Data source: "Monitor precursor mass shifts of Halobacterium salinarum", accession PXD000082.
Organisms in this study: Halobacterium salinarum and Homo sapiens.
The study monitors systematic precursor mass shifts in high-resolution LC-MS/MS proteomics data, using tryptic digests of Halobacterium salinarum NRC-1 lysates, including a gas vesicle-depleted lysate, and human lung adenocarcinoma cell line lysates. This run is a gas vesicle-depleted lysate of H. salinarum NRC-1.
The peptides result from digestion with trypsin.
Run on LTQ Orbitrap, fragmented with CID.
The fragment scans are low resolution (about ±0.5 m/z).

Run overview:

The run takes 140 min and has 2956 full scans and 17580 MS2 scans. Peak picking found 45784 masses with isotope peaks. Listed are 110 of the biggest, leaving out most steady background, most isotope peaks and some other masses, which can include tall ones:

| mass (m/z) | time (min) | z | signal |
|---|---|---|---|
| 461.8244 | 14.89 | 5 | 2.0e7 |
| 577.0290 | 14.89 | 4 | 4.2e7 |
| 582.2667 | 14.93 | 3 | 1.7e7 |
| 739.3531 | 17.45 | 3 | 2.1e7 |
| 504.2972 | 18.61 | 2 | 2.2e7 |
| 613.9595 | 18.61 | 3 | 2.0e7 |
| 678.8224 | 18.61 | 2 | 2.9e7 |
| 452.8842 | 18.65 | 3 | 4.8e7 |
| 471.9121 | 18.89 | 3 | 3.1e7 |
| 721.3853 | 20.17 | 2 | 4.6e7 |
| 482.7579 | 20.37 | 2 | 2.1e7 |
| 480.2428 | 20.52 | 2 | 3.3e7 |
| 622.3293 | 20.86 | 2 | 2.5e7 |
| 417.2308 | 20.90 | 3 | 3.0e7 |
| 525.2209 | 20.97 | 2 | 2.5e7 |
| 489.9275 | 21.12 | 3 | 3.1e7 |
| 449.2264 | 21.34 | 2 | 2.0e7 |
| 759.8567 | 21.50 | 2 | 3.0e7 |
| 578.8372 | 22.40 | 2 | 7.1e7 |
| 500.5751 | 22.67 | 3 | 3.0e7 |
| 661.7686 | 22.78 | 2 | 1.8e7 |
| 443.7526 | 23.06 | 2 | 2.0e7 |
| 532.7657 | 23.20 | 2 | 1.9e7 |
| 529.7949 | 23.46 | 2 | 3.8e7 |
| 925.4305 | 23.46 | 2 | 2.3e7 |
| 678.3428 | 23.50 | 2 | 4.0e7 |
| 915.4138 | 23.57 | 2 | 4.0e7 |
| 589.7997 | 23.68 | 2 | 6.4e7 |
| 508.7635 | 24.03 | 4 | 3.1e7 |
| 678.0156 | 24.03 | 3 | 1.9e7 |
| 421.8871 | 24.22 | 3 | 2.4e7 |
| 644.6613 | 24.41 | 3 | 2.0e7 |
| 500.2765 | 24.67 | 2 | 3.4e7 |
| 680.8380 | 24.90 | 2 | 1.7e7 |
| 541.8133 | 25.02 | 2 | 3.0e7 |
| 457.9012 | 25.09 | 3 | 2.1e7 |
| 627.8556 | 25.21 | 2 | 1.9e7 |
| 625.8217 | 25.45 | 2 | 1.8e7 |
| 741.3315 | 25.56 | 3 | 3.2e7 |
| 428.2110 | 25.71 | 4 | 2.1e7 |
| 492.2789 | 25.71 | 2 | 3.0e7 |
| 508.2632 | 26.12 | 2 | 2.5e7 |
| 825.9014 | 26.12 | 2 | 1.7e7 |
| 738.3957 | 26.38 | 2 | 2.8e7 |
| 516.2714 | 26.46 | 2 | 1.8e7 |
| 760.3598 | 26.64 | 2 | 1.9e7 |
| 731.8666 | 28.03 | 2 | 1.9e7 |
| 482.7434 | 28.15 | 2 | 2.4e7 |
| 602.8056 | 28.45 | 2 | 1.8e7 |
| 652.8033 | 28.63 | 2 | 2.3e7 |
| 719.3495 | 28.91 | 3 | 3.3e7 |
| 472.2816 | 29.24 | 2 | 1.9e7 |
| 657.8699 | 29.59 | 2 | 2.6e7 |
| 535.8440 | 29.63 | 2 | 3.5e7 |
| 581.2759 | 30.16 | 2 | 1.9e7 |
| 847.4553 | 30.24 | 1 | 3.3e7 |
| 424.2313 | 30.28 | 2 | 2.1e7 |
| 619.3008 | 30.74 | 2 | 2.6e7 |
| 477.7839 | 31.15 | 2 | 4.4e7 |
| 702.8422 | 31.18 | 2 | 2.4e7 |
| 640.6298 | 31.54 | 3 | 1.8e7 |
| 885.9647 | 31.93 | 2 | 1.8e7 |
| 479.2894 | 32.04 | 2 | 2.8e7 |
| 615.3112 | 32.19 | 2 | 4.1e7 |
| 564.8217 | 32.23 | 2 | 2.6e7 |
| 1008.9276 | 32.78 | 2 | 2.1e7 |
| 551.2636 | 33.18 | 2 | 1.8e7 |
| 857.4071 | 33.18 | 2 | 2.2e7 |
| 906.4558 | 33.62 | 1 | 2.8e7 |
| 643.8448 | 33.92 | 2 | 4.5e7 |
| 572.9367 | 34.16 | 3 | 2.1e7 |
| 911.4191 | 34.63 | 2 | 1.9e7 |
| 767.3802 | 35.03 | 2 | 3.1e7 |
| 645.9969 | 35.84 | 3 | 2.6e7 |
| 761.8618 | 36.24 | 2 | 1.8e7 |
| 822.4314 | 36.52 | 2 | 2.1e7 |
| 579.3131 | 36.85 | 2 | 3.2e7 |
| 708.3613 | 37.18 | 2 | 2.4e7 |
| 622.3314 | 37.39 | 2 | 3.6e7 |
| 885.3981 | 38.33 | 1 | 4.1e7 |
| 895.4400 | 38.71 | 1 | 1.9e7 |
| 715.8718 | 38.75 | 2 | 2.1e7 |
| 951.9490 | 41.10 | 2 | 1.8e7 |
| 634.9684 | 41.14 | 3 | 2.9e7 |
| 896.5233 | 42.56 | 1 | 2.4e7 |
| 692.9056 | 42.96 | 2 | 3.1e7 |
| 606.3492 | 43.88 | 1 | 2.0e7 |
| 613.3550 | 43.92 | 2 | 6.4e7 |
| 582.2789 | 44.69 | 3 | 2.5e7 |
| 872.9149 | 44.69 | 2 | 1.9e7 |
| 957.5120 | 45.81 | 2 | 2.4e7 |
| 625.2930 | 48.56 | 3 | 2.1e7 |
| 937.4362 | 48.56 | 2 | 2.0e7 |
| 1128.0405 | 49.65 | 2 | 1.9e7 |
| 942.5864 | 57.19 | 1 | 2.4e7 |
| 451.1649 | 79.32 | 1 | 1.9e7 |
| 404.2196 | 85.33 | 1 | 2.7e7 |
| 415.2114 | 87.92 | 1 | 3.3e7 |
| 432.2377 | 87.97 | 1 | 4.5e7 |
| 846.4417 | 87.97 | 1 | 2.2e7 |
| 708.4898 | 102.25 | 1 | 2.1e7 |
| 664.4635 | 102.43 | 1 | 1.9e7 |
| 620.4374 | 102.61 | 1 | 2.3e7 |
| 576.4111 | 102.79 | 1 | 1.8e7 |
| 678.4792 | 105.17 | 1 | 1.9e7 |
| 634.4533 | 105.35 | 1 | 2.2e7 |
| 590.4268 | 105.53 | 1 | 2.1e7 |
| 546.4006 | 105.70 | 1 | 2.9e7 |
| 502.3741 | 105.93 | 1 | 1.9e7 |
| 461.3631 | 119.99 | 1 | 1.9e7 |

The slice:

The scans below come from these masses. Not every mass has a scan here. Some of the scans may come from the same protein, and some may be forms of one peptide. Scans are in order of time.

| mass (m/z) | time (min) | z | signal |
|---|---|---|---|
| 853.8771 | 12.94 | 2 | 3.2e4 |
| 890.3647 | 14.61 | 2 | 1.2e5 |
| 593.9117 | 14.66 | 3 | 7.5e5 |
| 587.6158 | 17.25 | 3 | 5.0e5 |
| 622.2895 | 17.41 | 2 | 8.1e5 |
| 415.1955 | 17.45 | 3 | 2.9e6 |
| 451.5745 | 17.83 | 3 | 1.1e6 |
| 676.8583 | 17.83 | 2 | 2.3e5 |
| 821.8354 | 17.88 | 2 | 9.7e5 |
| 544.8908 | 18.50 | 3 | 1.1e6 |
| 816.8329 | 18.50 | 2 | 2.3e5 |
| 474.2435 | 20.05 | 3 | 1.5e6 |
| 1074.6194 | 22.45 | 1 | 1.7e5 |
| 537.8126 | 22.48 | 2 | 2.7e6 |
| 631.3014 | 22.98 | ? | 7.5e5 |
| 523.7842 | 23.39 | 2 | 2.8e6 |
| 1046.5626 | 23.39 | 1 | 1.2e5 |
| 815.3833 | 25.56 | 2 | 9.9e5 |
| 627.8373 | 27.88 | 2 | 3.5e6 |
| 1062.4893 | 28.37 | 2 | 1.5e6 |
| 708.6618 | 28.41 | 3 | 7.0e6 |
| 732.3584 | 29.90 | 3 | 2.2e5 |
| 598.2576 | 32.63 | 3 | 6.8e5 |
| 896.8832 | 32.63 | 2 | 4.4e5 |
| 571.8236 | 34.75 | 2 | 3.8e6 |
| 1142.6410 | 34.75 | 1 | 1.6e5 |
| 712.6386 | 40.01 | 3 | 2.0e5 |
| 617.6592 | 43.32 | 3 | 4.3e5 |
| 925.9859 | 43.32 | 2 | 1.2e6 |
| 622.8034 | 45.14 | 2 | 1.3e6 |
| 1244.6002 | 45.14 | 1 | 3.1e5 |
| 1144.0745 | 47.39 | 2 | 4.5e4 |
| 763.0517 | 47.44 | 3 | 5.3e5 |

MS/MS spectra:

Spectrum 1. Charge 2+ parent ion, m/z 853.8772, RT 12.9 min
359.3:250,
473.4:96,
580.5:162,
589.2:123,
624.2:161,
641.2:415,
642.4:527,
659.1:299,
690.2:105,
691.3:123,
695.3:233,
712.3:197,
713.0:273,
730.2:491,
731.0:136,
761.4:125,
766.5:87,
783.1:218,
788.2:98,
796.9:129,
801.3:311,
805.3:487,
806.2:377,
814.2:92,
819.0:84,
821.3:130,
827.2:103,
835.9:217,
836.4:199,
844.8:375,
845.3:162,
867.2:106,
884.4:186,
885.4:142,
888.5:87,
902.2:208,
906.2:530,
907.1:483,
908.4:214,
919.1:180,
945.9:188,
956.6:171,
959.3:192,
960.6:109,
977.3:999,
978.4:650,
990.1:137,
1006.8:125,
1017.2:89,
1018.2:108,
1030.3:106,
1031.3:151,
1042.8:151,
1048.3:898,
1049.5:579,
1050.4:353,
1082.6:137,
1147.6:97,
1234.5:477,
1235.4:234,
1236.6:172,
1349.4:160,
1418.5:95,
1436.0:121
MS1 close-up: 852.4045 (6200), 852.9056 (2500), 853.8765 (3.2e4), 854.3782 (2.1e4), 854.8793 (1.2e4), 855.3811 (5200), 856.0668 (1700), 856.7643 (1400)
Ion assignments:
359.3: y3
589.2: y5
690.2: y6
805.3: y7
906.2: y8
977.3: y9
1048.3: y10
1147.6: y11
1234.5: y12
659.1: b7
730.2: b8
801.3: b9
902.2: b10
1017.2: b11
788.2: y7-NH3
959.3: y9-H2O
1030.3: y10-H2O
1031.3: y10-NH3
641.2: b7-H2O
712.3: b8-H2O
884.4: b10-H2O
1418.5: b15-NH3
844.8: precursor-H2O++
731.0: b8 isotope
978.4: y9 isotope
1235.4: y12 isotope
Leading candidate: ADTNASVAATDTDDSPR (0.99)
From: Transcriptional regulator GfcR (gfcR, Q9HS16)

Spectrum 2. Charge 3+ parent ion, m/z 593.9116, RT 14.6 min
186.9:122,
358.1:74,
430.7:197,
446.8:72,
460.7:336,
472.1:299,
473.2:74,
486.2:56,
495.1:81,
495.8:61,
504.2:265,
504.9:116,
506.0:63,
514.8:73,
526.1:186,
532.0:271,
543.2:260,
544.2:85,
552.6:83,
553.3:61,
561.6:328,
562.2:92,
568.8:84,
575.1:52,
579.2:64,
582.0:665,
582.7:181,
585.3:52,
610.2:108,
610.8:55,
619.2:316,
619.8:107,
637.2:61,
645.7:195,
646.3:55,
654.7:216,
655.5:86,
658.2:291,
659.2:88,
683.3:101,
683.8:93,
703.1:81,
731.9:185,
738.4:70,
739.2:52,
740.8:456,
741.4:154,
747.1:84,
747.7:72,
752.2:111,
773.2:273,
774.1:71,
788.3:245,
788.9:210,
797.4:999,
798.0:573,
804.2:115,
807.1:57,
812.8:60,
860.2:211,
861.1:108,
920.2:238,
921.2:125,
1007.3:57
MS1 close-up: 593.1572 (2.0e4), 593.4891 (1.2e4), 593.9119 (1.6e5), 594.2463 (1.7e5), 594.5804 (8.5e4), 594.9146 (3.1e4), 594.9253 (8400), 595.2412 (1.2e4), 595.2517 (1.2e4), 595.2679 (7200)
Ion assignments:
358.1: y3
472.1: y4
543.2: y5
658.2: y6
773.2: y7
860.2: y8
430.7: y8++
514.8: y10++
579.2: y11++
683.3: y13++
740.8: y14++
797.4: y15++
532.0: y15+++
186.9: b2
486.2: b5
752.2: b7
920.2: b9
460.7: b9++
1007.3: b10
504.2: b10++
561.6: b11++
619.2: b12++
654.7: b13++
747.1: b15++
812.8: b16++
788.3: y15-H2O++
495.1: b10-H2O++
552.6: b11-H2O++
610.2: b12-H2O++
645.7: b13-H2O++
473.2: y4 isotope
544.2: y5 isotope
659.2: y6 isotope
774.1: y7 isotope
861.1: y8 isotope
921.2: b9 isotope
Leading candidate: GELDAHEPASDDANAMH (0.99)
From: Ferritin domain protein (VNG_2392H, Q9HMT8)

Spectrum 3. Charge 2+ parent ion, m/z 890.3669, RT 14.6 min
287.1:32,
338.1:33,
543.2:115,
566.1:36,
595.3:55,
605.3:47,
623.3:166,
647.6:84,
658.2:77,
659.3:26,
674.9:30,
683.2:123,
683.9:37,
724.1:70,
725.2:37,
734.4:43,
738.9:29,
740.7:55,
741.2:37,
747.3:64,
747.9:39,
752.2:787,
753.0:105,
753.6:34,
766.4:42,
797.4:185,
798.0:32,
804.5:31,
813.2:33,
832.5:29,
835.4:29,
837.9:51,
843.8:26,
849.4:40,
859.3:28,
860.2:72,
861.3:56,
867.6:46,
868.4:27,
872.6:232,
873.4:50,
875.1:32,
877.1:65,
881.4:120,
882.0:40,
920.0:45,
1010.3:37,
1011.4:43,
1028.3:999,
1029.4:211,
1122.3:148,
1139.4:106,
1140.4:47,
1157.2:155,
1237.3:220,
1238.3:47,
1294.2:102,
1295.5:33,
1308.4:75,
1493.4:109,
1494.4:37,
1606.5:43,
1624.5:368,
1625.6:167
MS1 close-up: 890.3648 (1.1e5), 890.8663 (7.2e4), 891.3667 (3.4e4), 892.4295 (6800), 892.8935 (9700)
Same neutral mass as scan 2, at another charge and at about the same time. Recurring here: that scan's b7, y5, y6, y8, y13++, y14++ and y15++.
Ion assignments:
287.1: y2
543.2: y5
658.2: y6
860.2: y8
1028.3: y10
1157.2: y11
1294.2: y12
647.6: y12++
683.2: y13++
740.7: y14++
797.4: y15++
623.3: b6
752.2: b7
1122.3: b11
1237.3: b12
1308.4: b13
1493.4: b15
1624.5: b16
1010.3: y10-H2O
1139.4: y11-H2O
605.3: b6-H2O
1606.5: b16-H2O
881.4: precursor-H2O++
659.3: y6 isotope
753.0: b7 isotope
1029.4: y10 isotope
1140.4: y11-H2O isotope
1238.3: b12 isotope
1494.4: b15 isotope
1625.6: b16 isotope
Leading candidate: GELDAHEPASDDANAMH (0.99)
From: Ferritin domain protein (VNG_2392H, Q9HMT8)

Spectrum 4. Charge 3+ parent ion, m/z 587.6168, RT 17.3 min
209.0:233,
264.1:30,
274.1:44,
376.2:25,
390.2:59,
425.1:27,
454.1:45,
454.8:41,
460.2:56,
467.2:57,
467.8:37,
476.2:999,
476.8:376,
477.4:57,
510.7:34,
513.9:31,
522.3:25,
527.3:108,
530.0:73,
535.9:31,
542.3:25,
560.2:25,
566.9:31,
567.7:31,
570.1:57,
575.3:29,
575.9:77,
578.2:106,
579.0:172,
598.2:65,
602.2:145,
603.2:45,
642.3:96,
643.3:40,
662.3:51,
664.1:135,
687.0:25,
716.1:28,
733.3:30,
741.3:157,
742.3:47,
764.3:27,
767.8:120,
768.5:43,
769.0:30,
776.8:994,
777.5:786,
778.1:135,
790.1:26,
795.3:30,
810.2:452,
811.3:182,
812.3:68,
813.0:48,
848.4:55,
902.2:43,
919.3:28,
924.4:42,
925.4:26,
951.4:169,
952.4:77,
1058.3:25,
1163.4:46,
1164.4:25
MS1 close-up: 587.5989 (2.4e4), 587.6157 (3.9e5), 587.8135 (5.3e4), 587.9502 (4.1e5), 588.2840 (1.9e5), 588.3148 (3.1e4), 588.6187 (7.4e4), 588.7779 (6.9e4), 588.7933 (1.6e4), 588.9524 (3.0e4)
Ion assignments:
390.2: y3
527.3: y4
264.1: y4++
642.3: y5
741.3: y6
951.4: y8
476.2: y8++
1163.4: y10
664.1: y11++
776.8: y13++
209.0: b2
598.2: b5
810.2: b7
454.1: b8++
510.7: b9++
560.2: b10++
767.8: y13-H2O++
643.3: y5 isotope
742.3: y6 isotope
811.3: b7 isotope
952.4: y8 isotope
1164.4: y10 isotope
Leading candidate: HAPEYPDPIVDHSQR (0.99)
From: Deoxyribodipyrimidine photo-lyase (phr, Q9HQ46)

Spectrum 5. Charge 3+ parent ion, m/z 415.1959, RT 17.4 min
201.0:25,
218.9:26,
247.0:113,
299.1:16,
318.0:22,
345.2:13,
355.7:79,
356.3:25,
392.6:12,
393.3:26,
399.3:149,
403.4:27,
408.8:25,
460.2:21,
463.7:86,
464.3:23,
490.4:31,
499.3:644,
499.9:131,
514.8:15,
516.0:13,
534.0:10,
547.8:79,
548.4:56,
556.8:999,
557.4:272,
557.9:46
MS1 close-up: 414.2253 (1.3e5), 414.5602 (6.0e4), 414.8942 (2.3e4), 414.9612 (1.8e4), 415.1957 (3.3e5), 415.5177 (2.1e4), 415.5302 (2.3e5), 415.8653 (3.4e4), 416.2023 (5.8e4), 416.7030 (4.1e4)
Ion assignments:
460.2: y4
355.7: y6++
463.7: y8++
499.3: y9++
556.8: y10++
247.0: b2
318.0: b3
218.9: a2
Leading candidate: MDASELHDAVR (0.99)
From: Ferritin domain protein (VNG_2392H, Q9HMT8)

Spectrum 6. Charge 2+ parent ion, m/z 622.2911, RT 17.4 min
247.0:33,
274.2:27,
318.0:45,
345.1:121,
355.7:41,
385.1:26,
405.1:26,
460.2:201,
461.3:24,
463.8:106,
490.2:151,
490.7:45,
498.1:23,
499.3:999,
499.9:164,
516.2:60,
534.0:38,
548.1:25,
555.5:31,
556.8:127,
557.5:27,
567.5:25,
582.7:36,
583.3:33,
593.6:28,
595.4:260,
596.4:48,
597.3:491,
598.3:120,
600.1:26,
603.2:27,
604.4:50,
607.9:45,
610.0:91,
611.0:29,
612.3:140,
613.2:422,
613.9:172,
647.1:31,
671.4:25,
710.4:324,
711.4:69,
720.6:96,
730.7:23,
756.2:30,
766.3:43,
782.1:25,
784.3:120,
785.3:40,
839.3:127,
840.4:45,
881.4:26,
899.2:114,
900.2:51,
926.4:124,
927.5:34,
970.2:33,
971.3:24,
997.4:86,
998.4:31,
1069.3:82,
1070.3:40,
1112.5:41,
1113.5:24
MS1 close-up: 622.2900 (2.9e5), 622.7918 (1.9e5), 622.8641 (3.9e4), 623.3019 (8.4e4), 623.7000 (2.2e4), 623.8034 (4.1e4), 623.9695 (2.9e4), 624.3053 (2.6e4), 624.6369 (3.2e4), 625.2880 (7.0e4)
Same neutral mass as scan 5, at another charge and at about the same time. Recurring here: that scan's b2, b3, y4, y6++, y8++, y9++ and y10++.
Ion assignments:
274.2: y2
345.1: y3
460.2: y4
597.3: y5
710.4: y6
355.7: y6++
839.3: y7
926.4: y8
463.8: y8++
997.4: y9
499.3: y9++
1112.5: y10
556.8: y10++
247.0: b2
318.0: b3
405.1: b4
534.0: b5
647.1: b6
784.3: b7
899.2: b8
970.2: b9
1069.3: b10
490.2: y9-H2O++
516.2: b5-H2O
766.3: b7-H2O
613.2: precursor-H2O++
461.3: y4 isotope
598.3: y5 isotope
711.4: y6 isotope
785.3: b7 isotope
840.4: y7 isotope
900.2: b8 isotope
927.5: y8 isotope
971.3: b9 isotope
998.4: y9 isotope
1070.3: b10 isotope
1113.5: y10 isotope
Leading candidate: MDASELHDAVR (0.99)
From: Ferritin domain protein (VNG_2392H, Q9HMT8)

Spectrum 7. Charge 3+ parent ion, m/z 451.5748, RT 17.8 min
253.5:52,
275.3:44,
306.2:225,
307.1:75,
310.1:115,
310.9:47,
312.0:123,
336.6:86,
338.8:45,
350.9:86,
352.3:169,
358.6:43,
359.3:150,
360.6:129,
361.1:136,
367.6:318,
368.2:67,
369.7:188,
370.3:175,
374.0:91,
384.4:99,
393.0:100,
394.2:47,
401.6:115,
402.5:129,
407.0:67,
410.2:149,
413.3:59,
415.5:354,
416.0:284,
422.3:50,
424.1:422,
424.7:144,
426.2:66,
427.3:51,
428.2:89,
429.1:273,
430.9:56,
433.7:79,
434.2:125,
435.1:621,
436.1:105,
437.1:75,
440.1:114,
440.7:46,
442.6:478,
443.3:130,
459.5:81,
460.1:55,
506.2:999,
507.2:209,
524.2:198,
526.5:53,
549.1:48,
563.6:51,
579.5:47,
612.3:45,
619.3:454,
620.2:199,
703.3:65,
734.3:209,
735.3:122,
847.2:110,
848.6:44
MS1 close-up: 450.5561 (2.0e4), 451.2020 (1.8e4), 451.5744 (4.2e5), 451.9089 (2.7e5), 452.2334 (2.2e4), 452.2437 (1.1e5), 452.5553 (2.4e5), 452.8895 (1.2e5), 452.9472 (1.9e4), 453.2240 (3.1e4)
Ion assignments:
306.2: y2
435.1: y3
506.2: y4
253.5: y4++
619.3: y5
310.1: y5++
374.0: y6++
549.1: b5
275.3: b5++
734.3: b7
367.6: b7++
424.1: b8++
524.2: b10++
358.6: b7-H2O++
436.1: y3 isotope
507.2: y4 isotope
735.3: b7 isotope
Leading candidate: LAHVQGQLAEMR (0.99)
From: Diphosphomevalonate decarboxylase (dmd, Q9HRQ4)

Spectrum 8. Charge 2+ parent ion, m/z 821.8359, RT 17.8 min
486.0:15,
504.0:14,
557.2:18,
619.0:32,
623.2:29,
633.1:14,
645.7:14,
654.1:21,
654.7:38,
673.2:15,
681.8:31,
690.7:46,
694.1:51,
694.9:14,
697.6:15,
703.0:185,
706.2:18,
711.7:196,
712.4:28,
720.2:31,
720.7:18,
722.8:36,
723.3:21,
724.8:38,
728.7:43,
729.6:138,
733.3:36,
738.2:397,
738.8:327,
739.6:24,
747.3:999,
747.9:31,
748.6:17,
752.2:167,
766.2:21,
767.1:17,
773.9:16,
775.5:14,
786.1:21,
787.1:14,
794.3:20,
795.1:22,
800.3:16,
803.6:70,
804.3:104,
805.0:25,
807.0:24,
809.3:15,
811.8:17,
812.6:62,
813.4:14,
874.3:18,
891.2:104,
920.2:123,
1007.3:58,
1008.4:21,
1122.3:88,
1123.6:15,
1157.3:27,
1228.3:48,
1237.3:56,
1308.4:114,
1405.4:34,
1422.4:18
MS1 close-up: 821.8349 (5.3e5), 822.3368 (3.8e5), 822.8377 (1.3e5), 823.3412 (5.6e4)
Compared with scan 2, this peptide measures about 137.06 Da lighter. Recurring here: that scan's b7, b9, b10 and b15++. Moved by the same mass, divided by the ion's charge: that scan's y15++ to 728.7 (y14++ here).
Ion assignments:
891.2: y9
1157.3: y11
1228.3: y12
728.7: y14++
623.2: b6
752.2: b7
920.2: b9
1007.3: b10
1122.3: b11
1237.3: b12
1308.4: b13
1422.4: b14
711.7: b14++
747.3: b15++
619.0: y6-NH3
1405.4: b14-NH3
738.2: b15-H2O++
812.6: precursor-H2O++
1008.4: b10 isotope
Leading candidate: GELDAHEPASDDANAM (0.99)
From: Ferritin domain protein (VNG_2392H, Q9HMT8)

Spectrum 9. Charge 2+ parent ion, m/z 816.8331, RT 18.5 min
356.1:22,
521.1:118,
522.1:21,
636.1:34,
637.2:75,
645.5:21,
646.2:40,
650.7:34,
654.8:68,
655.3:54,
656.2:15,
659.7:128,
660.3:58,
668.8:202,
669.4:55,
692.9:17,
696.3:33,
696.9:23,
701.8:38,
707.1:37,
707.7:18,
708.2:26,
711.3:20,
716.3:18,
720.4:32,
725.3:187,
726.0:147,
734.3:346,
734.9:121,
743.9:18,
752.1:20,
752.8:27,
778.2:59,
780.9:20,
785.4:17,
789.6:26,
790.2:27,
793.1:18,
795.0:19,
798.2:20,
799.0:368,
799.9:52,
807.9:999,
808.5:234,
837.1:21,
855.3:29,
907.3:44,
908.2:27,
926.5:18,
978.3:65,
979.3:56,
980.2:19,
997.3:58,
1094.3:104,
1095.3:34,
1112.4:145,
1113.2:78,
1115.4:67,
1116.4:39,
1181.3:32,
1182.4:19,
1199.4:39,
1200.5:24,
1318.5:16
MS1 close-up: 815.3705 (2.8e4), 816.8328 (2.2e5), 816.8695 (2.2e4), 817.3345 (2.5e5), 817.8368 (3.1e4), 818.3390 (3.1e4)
Ion assignments:
521.1: y4
636.1: y5
707.1: y6
778.2: y7
907.3: y8
978.3: y9
1115.4: y10
701.8: y13++
655.3: b6
855.3: b8
997.3: b10
1112.4: b11
1199.4: b12
668.8: b13++
734.3: b14++
1094.3: b11-H2O
1181.3: b12-H2O
1318.5: b13-H2O
659.7: b13-H2O++
725.3: b14-H2O++
807.9: precursor-H2O++
808.5: precursor-NH3++
522.1: y4 isotope
656.2: b6 isotope
1095.3: b11-H2O isotope
1113.2: b11 isotope
1116.4: y10 isotope
1200.5: b12 isotope
Leading candidate: ETESAHAEAADSHMF (0.99)
From: Diphosphomevalonate decarboxylase (dmd, Q9HRQ4)

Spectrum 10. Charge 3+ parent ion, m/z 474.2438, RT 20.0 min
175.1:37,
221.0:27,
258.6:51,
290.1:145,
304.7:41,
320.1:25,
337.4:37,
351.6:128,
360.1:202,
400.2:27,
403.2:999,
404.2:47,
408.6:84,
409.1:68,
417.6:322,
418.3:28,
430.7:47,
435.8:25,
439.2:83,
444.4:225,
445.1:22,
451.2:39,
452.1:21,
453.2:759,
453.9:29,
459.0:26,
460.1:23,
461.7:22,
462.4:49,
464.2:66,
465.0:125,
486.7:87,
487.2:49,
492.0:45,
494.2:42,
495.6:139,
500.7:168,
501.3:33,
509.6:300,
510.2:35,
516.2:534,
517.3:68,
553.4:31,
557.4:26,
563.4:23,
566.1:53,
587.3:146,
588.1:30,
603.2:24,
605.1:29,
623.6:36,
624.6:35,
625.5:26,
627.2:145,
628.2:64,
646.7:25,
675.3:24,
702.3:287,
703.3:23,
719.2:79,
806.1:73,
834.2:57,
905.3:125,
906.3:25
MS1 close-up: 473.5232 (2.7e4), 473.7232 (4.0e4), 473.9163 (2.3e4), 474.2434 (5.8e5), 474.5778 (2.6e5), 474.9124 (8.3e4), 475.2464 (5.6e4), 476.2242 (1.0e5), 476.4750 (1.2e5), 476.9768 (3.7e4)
Ion assignments:
175.1: y1
417.6: y6++
509.6: y8++
516.2: b4
587.3: b5
403.2: b3 or b7++
453.2: y7++ or b8++
Leading candidate: (ac)-M(ox)VNLAAM(ox)VWRR (0.70)
From: SREBP regulating gene protein (SPRING1, Q9H741, Homo sapiens), if the peptide is right

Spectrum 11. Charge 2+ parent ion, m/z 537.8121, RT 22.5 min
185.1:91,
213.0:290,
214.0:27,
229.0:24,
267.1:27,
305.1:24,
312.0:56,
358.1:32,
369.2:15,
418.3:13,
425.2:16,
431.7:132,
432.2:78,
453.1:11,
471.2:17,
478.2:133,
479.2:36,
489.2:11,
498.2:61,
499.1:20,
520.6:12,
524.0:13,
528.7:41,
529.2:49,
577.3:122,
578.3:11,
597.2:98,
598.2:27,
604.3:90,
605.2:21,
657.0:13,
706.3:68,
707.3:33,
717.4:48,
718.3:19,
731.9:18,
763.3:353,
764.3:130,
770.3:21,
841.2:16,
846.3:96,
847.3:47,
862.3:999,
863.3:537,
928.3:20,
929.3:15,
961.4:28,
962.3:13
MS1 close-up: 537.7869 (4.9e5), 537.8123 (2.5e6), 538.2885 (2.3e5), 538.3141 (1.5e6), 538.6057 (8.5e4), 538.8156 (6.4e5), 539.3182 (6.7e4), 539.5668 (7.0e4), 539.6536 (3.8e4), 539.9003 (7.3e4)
Ion assignments:
478.2: y4
577.3: y5
706.3: y6
763.3: y7
862.3: y8
431.7: y8++
961.4: y9
213.0: b2
312.0: b3
369.2: b4
498.2: b5
597.2: b6
185.1: a2
528.7: precursor-H2O++
479.2: y4 isotope
499.1: b5 isotope
578.3: y5 isotope
598.2: b6 isotope
707.3: y6 isotope
764.3: y7 isotope
863.3: y8 isotope
962.3: y9 isotope
Leading candidate: IVVGEVPAYK (0.99)
From: Diphosphomevalonate decarboxylase (dmd, Q9HRQ4)

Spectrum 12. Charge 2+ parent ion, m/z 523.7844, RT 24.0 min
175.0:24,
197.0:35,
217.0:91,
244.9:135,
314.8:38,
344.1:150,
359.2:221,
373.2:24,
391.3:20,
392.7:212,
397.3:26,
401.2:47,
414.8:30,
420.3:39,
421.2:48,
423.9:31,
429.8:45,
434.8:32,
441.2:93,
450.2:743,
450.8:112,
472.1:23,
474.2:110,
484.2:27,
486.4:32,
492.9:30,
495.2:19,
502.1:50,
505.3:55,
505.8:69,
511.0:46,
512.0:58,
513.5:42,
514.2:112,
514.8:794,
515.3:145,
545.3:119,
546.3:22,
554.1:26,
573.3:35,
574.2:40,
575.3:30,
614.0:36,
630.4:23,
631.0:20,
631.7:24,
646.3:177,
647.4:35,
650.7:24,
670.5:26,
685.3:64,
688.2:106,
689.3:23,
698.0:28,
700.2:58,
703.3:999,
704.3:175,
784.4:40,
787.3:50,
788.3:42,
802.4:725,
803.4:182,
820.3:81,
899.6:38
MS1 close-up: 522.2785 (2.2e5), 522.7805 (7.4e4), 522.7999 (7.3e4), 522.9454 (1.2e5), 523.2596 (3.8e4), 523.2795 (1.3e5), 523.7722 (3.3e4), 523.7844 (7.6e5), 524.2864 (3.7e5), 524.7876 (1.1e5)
Ion assignments:
175.0: y1
359.2: y3
474.2: y4
545.3: y5
646.3: y6
703.3: y7
802.4: y8
450.2: y9++
244.9: b2
344.1: b3
401.2: b4
573.3: b6
688.2: b7
685.3: y7-H2O
784.4: y8-H2O
392.7: y8-H2O++
441.2: y9-H2O++
484.2: b5-H2O
217.0: a2
373.2: a4
514.8: precursor-H2O++
546.3: y5 isotope
647.4: y6 isotope
689.3: b7 isotope
704.3: y7 isotope
803.4: y8 isotope
Leading candidate: FPVGTADALR (0.99)
From: Peptidase M24 family protein (Homolog to Xaa-Prodipeptidase) (pepQ2, Q9HQC0)

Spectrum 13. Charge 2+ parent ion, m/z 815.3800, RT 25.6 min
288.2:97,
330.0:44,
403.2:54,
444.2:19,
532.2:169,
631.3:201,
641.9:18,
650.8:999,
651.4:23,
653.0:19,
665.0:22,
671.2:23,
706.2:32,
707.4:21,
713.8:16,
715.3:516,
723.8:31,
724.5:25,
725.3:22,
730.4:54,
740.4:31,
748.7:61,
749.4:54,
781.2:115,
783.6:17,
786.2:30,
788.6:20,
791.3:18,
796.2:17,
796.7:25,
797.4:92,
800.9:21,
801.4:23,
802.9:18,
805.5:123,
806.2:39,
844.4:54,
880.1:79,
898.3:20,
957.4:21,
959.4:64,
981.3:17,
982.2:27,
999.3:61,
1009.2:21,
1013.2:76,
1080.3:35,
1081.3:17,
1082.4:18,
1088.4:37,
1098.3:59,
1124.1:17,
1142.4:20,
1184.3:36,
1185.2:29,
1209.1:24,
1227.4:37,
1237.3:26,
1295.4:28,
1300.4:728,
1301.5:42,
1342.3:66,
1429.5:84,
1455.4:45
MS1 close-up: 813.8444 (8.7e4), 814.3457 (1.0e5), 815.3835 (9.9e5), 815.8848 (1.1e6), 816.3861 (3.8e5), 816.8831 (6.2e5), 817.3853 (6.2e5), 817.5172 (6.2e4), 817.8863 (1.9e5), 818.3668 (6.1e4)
Ion assignments:
288.2: y2
403.2: y3
532.2: y4
631.3: y5
730.4: y6
844.4: y7
959.4: y8
1088.4: y9
1300.4: y11
650.8: y11++
1429.5: y12
715.3: y12++
330.0: b3
671.2: b6
786.2: b7
999.3: b9
1098.3: b10
1227.4: b11
1342.3: b12
1455.4: b13
981.3: b9-H2O
982.2: b9-NH3
1080.3: b10-H2O
806.2: precursor-H2O++
1301.5: y11 isotope
Leading candidate: TVEPDEDNVVEDIR (0.99)
From: Peptidase M24 family protein (Homolog to Xaa-Prodipeptidase) (pepQ2, Q9HQC0)

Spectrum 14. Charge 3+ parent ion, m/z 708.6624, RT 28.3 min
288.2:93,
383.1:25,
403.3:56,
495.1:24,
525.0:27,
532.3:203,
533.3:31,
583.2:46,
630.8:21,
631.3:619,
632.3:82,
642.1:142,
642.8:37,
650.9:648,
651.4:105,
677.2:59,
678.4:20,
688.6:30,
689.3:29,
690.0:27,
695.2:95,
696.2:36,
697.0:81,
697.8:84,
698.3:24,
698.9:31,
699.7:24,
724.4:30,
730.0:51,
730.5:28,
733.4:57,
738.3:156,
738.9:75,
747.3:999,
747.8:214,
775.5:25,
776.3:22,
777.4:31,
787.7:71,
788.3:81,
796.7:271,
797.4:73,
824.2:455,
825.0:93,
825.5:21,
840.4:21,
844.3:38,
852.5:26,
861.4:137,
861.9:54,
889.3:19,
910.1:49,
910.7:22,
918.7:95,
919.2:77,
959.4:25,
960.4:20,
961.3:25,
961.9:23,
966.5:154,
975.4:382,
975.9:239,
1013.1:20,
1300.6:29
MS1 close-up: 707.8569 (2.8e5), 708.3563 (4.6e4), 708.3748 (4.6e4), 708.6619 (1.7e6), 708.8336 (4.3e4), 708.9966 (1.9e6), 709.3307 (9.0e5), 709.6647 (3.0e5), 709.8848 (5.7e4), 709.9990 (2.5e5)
Against scan 13, this peptide measures about 494.22 Da heavier. Recurring here: scan 13's y3, y4, y5, y6, y7, y8, y11 and y11++. Shifted by that mass: that scan's b3 to 824.2 (b7 here).
Ion assignments:
288.2: y2
403.3: y3
532.3: y4
631.3: y5
730.5: y6
844.3: y7
959.4: y8
1300.6: y11
650.9: y11++
495.1: b4
695.2: b6
824.2: b7
583.2: b10++
697.8: b12++
747.3: b13++
796.7: b14++
861.4: b15++
918.7: b16++
975.4: b17++
677.2: b6-H2O
738.3: b13-H2O++
966.5: b17-H2O++
788.3: b14-NH3++ or b14-H2O++
533.3: y4 isotope
632.3: y5 isotope
678.4: b6-H2O isotope
696.2: b6 isotope
960.4: y8 isotope
Leading candidate: DHEITVEPDEDNVVEDIR (0.99)
From: Peptidase M24 family protein (Homolog to Xaa-Prodipeptidase) (pepQ2, Q9HQC0)

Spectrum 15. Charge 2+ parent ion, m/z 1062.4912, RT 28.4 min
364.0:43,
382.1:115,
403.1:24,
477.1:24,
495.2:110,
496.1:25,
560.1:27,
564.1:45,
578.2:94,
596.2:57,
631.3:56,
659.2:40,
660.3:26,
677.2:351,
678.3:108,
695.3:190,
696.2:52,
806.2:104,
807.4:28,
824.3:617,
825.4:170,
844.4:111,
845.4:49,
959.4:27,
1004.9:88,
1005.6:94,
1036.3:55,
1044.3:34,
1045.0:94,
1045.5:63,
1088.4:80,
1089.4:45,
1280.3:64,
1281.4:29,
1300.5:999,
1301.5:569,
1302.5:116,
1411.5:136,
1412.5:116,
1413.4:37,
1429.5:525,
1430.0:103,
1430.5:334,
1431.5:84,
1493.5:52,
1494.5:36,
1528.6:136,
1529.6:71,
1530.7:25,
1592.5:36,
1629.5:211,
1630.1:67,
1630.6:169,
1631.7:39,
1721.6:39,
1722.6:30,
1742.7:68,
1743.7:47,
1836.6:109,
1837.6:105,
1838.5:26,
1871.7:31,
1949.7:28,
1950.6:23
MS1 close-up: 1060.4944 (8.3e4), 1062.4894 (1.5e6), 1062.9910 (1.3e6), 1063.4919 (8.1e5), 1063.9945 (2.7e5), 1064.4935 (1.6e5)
The same neutral mass as scan 14, at another charge and at about the same time. The peaks in common include scan 14's b4, b6, b7, y3, y5, y7, y8 and y11.
Ion assignments:
403.1: y3
631.3: y5
844.4: y7
959.4: y8
1088.4: y9
1300.5: y11
1429.5: y12
1528.6: y13
1629.5: y14
1742.7: y15
1871.7: y16
1004.9: y17++
382.1: b3
495.2: b4
596.2: b5
695.3: b6
824.3: b7
1036.3: b9
1280.3: b11
1493.5: b13
1592.5: b14
1721.6: b15
1836.6: b16
1949.7: b17
1411.5: y12-H2O
364.0: b3-H2O
477.1: b4-H2O
578.2: b5-H2O
677.2: b6-H2O
806.2: b7-H2O
496.1: b4 isotope
678.3: b6-H2O isotope
696.2: b6 isotope
807.4: b7-H2O isotope
825.4: b7 isotope
845.4: y7 isotope
1089.4: y9 isotope
1281.4: b11 isotope
1301.5: y11 isotope
1412.5: y12-H2O isotope
1494.5: b13 isotope
1529.6: y13 isotope
1722.6: b15 isotope
1743.7: y15 isotope
1837.6: b16 isotope
1950.6: b17 isotope
Leading candidate: DHEITVEPDEDNVVEDIR (0.99)
From: Peptidase M24 family protein (Homolog to Xaa-Prodipeptidase) (pepQ2, Q9HQC0)

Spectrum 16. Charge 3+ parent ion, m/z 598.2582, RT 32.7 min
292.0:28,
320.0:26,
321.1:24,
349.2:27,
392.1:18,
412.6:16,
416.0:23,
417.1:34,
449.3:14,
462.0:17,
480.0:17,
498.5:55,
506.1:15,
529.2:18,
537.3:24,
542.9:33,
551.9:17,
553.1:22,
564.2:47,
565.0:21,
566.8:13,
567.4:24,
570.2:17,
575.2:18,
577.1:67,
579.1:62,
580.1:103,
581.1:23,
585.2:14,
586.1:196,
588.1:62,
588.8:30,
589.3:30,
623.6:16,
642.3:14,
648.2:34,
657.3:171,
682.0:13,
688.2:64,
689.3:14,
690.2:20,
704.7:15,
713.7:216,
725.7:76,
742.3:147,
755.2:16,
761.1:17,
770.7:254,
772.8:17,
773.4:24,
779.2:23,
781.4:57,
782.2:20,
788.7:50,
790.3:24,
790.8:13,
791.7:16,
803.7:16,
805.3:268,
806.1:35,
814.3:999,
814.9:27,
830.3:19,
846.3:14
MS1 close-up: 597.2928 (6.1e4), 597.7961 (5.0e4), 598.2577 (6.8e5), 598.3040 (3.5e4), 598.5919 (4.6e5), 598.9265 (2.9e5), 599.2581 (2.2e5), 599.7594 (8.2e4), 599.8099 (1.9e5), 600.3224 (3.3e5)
Ion assignments:
580.1: b4
564.2: b9++
657.3: b11++
713.7: b12++
742.3: b13++
770.7: b14++
814.3: b15++
349.2: y4-H2O
805.3: b15-H2O++
581.1: b4 isotope
Leading candidate: KHQWDEGDMADLGGSF (0.99)
From: Transcriptional regulator GfcR (gfcR, Q9HS16)

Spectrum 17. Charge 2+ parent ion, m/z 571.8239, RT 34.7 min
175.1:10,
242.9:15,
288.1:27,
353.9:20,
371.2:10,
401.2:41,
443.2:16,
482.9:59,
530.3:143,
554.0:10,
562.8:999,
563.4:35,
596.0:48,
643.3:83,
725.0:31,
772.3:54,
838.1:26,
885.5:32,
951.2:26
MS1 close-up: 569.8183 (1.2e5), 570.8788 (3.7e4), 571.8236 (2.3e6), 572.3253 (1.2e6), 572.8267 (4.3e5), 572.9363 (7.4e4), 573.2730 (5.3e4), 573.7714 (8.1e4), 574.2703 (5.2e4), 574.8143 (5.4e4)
Ion assignments:
175.1: y1
288.1: y2
401.2: y3
530.3: y4
643.3: y5
772.3: y6
885.5: y7
371.2: b3
562.8: precursor-H2O++
Leading candidate: QEIEIELLR (0.99)
From: Peptidase M24 family protein (Homolog to Xaa-Prodipeptidase) (pepQ2, Q9HQC0)

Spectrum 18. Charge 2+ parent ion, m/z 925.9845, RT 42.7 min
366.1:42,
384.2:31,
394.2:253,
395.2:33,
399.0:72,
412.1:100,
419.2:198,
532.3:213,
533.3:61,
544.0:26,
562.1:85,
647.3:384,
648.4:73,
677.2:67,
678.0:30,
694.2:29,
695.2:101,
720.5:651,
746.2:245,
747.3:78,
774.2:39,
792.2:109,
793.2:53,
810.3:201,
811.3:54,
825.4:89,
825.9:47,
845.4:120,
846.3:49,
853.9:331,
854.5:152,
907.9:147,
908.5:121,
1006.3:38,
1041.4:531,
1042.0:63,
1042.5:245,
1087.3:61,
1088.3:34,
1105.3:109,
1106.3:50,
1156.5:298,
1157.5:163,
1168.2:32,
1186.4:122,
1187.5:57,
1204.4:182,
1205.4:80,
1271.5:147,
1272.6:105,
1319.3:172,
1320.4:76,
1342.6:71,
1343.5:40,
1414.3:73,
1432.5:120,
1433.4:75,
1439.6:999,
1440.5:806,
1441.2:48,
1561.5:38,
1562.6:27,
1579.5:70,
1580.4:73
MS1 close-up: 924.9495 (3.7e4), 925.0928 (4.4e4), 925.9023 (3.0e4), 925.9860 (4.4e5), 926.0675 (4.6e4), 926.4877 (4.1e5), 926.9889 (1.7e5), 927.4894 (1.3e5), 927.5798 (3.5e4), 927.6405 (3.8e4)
Ion assignments:
419.2: y3
532.3: y4
647.3: y5
746.2: y6
845.4: y7
1041.4: y9
1156.5: y10
1271.5: y11
1342.6: y12
1439.6: y13
720.5: y13++
825.4: y15++
853.9: y16++
412.1: b5
695.2: b8
810.3: b9
1006.3: b11
1105.3: b12
1204.4: b13
1319.3: b14
1432.5: b15
1579.5: b16
394.2: b5-H2O
562.1: b7-H2O
677.2: b8-H2O
792.2: b9-H2O
1087.3: b12-H2O
1186.4: b13-H2O
1561.5: b16-H2O
384.2: a5
395.2: b5-H2O isotope
533.3: y4 isotope
648.4: y5 isotope
678.0: b8-H2O isotope
747.3: y6 isotope
793.2: b9-H2O isotope
811.3: b9 isotope
846.3: y7 isotope
1088.3: b12-H2O isotope
1106.3: b12 isotope
1157.5: y10 isotope
1187.5: b13-H2O isotope
1205.4: b13 isotope
1272.6: y11 isotope
1320.4: b14 isotope
1343.5: y12 isotope
1433.4: b15 isotope
1440.5: y13 isotope
1562.6: b16-H2O isotope
1580.4: b16 isotope
Leading candidate: GSGPLPADDPVVVDIFPR (0.99)
From: Peptidase M24 family protein (Homolog to Xaa-Prodipeptidase) (pepQ2, Q9HQC0)

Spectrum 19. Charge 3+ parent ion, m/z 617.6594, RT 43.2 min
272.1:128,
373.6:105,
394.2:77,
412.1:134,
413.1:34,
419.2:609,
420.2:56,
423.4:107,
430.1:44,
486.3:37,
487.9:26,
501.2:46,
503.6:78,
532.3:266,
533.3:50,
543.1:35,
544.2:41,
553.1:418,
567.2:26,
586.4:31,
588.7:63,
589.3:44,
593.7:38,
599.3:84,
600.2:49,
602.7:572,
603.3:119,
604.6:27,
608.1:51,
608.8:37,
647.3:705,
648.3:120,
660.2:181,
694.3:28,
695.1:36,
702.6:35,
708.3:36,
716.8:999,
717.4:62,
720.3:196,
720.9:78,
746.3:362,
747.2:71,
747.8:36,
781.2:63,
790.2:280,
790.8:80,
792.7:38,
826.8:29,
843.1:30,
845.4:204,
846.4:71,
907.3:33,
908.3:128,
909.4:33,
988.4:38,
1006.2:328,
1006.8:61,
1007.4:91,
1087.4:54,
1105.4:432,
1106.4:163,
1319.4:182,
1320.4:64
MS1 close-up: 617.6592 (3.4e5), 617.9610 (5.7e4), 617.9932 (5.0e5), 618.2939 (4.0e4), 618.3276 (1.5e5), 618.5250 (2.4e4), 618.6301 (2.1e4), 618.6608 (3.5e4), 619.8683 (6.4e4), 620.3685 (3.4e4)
Same neutral mass as scan 18, at another charge and at about the same time. Recurring here: that scan's b12, b14, y3, y4, y5, y6, y7 and y13++.
Ion assignments:
272.1: y2
419.2: y3
532.3: y4
647.3: y5
746.3: y6
373.6: y6++
845.4: y7
423.4: y7++
720.3: y13++
412.1: b5
695.1: b8
907.3: b10
1006.2: b11
1105.4: b12
553.1: b12++
602.7: b13++
1319.4: b14
660.2: b14++
716.8: b15++
790.2: b16++
394.2: b5-H2O
988.4: b11-H2O
1087.4: b12-H2O
544.2: b12-H2O++
593.7: b13-H2O++
413.1: b5 isotope
420.2: y3 isotope
533.3: y4 isotope
648.3: y5 isotope
747.2: y6 isotope
846.4: y7 isotope
1106.4: b12 isotope
1320.4: b14 isotope
Leading candidate: GSGPLPADDPVVVDIFPR (0.99)
From: Peptidase M24 family protein (Homolog to Xaa-Prodipeptidase) (pepQ2, Q9HQC0)

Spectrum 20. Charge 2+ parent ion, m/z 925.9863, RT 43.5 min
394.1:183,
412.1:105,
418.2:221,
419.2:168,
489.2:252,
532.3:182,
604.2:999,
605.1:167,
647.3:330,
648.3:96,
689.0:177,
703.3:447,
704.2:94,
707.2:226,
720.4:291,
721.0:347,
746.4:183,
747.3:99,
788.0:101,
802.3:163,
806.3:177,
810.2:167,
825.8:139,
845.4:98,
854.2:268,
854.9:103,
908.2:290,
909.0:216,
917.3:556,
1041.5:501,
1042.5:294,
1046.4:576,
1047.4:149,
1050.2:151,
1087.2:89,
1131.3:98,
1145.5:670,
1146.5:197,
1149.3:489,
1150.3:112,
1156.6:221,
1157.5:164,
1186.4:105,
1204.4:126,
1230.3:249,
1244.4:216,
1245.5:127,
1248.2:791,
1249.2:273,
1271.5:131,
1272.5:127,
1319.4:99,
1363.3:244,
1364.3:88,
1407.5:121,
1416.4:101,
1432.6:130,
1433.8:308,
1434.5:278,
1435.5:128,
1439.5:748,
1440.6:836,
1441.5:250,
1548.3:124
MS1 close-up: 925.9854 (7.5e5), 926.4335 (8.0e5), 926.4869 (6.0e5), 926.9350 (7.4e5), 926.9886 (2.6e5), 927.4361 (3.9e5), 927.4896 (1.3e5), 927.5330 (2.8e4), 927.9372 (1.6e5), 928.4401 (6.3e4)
Same neutral mass as scan 19, in a different charge state and at about the same time. The peaks in common include that scan's b5, b14, y4, y5, y6, y7 and y13++.
Ion assignments:
532.3: y4
647.3: y5
746.4: y6
845.4: y7
1041.5: y9
1156.6: y10
1271.5: y11
1439.5: y13
720.4: y13++
854.2: y16++
412.1: b5
810.2: b9
1204.4: b13
1319.4: b14
1432.6: b15
394.1: b5-H2O
1186.4: b13-H2O
917.3: precursor-H2O++
648.3: y5 isotope
747.3: y6 isotope
1042.5: y9 isotope
1157.5: y10 isotope
1272.5: y11 isotope
1440.6: y13 isotope
Leading candidate: GSGPLPADDPVVVDIFPR (0.99)
From: Peptidase M24 family protein (Homolog to Xaa-Prodipeptidase) (pepQ2, Q9HQC0)

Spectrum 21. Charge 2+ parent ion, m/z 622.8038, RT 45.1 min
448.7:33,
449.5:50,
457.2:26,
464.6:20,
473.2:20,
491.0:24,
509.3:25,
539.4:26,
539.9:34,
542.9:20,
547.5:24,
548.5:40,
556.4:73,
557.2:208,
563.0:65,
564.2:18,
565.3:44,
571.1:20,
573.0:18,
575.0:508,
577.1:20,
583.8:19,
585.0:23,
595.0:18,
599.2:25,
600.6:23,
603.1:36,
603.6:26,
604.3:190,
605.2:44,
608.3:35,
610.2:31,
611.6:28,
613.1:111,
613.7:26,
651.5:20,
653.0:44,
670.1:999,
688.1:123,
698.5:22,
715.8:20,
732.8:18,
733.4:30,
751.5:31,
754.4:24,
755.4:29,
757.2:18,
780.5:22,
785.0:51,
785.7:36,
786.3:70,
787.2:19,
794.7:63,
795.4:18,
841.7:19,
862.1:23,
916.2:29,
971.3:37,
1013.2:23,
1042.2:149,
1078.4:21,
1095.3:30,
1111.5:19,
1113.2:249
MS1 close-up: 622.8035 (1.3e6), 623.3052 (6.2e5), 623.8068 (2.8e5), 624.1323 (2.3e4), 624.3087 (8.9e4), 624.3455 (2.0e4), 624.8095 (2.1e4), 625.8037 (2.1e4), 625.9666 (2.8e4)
Ion assignments:
575.0: y6
688.1: y7
916.2: y9
557.2: b5
670.1: b6
971.3: b9
1042.2: b10
1113.2: b11
539.9: b5-NH3
653.0: b6-NH3
1095.3: b11-H2O
Leading candidate: NVDDLIDDAAAL (0.98)
From: Transcriptional regulator GfcR (gfcR, Q9HS16)

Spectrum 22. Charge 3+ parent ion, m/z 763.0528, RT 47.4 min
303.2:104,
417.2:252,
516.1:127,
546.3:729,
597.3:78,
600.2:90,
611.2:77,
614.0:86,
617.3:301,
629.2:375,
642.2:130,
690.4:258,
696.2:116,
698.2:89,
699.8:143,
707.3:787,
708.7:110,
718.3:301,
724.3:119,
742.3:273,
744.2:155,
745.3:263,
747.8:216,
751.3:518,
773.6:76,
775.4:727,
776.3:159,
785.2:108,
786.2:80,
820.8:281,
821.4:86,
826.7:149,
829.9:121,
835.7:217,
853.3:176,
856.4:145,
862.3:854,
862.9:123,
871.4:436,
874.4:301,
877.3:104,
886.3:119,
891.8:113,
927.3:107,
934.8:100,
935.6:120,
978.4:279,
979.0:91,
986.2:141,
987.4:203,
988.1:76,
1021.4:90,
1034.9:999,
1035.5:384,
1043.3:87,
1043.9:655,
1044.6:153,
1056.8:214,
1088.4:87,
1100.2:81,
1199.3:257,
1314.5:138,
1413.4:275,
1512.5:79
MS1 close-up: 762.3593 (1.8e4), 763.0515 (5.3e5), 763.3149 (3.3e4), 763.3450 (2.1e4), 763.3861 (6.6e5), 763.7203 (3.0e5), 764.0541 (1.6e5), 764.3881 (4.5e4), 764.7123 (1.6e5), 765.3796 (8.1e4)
Ion assignments:
303.2: y3
417.2: y4
546.3: y5
617.3: y6
718.3: y7
775.4: y8
874.4: y9
1088.4: y11
708.7: y15++
773.6: y16++
829.9: y17++
886.3: y18++
987.4: y20++
1043.9: y21++
516.1: b5
629.2: b6
742.3: b7
1043.3: b10
1314.5: b13
707.3: b14++
1512.5: b15
785.2: b16++
835.7: b17++
1021.4: b21++
856.4: y9-H2O
614.0: y13-H2O++
611.2: b6-H2O
724.3: b7-H2O
747.8: b15-H2O++
862.3: b18-H2O++
600.2: b12++ or y6-NH3
871.4: b8 or b18++
776.3: y8 isotope
Leading candidate: TVISDILEDGGVDVVGTAENGAR (0.99)
From: Protein-glutamate methylesterase/protein-glutamine glutaminase (cheB, P0DMI2)

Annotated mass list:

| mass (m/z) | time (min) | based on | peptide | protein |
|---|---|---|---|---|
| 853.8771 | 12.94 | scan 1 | ADTNASVAATDTDDSPR | gfcR |
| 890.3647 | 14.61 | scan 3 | GELDAHEPASDDANAMH | Ferritin domain protein (Q9HMT8) |
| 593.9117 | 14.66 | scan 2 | GELDAHEPASDDANAMH | Ferritin domain protein (Q9HMT8) |
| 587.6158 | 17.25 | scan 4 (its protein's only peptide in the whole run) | HAPEYPDPIVDHSQR | phr (rests on one peptide) |
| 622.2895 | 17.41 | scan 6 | MDASELHDAVR | Ferritin domain protein (Q9HMT8) |
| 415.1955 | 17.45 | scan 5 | MDASELHDAVR | Ferritin domain protein (Q9HMT8) |
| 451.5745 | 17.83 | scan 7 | LAHVQGQLAEMR | dmd |
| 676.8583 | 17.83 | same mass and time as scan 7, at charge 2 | LAHVQGQLAEMR | dmd |
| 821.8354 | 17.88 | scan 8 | GELDAHEPASDDANAM | Ferritin domain protein (Q9HMT8) |
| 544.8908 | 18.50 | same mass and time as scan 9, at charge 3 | ETESAHAEAADSHMF | dmd |
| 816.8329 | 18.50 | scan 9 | ETESAHAEAADSHMF | dmd |
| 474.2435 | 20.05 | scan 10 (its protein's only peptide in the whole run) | (ac)-M(ox)VNLAAM(ox)VWRR (uncertain) | SPRING1, if the peptide is right (rests on one peptide) |
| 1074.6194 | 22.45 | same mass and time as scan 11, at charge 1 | IVVGEVPAYK | dmd |
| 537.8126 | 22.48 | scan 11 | IVVGEVPAYK | dmd |
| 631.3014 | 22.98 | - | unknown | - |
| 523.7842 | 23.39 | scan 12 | FPVGTADALR | pepQ2 |
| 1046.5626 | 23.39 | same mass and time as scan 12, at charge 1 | FPVGTADALR | pepQ2 |
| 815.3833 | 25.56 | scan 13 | TVEPDEDNVVEDIR | pepQ2 |
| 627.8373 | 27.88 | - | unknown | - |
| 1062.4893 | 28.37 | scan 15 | DHEITVEPDEDNVVEDIR | pepQ2 |
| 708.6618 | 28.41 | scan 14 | DHEITVEPDEDNVVEDIR | pepQ2 |
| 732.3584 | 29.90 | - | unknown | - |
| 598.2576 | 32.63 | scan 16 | KHQWDEGDMADLGGSF | gfcR |
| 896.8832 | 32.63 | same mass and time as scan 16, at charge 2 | KHQWDEGDMADLGGSF | gfcR |
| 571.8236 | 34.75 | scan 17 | QEIEIELLR | pepQ2 |
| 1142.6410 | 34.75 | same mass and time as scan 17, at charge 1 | QEIEIELLR | pepQ2 |
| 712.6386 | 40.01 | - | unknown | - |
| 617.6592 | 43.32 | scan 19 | GSGPLPADDPVVVDIFPR | pepQ2 |
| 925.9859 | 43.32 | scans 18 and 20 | GSGPLPADDPVVVDIFPR | pepQ2 |
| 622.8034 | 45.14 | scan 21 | NVDDLIDDAAAL | gfcR |
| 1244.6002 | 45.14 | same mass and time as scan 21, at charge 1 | NVDDLIDDAAAL | gfcR |
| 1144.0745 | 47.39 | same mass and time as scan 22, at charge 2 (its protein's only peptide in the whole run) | TVISDILEDGGVDVVGTAENGAR | cheB (rests on one peptide) |
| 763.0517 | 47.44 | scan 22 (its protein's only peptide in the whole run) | TVISDILEDGGVDVVGTAENGAR | cheB (rests on one peptide) |

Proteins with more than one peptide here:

- Scans 1, 16 and 21: 3 peptides of Transcriptional regulator GfcR (gfcR, Q9HS16). These scans cover residues 3-14, 42-58 and 124-139 of its 212 residues.
- Scans 2, 3, 5, 6 and 8: 3 peptides of Ferritin domain protein (VNG_2392H, Q9HMT8). These scans cover residues 1-11 and 87-103 of its 210 residues.
- Scans 7, 9 and 11: 3 peptides of Diphosphomevalonate decarboxylase (dmd, Q9HRQ4). These scans cover residues 186-210 and 214-225 of its 334 residues.
- Scans 12, 13, 14, 15, 17, 18, 19 and 20: 5 peptides of Peptidase M24 family protein (Homolog to Xaa-Prodipeptidase) (pepQ2, Q9HQC0). These scans cover residues 116-143, 197-205 and 228-245 of its 391 residues.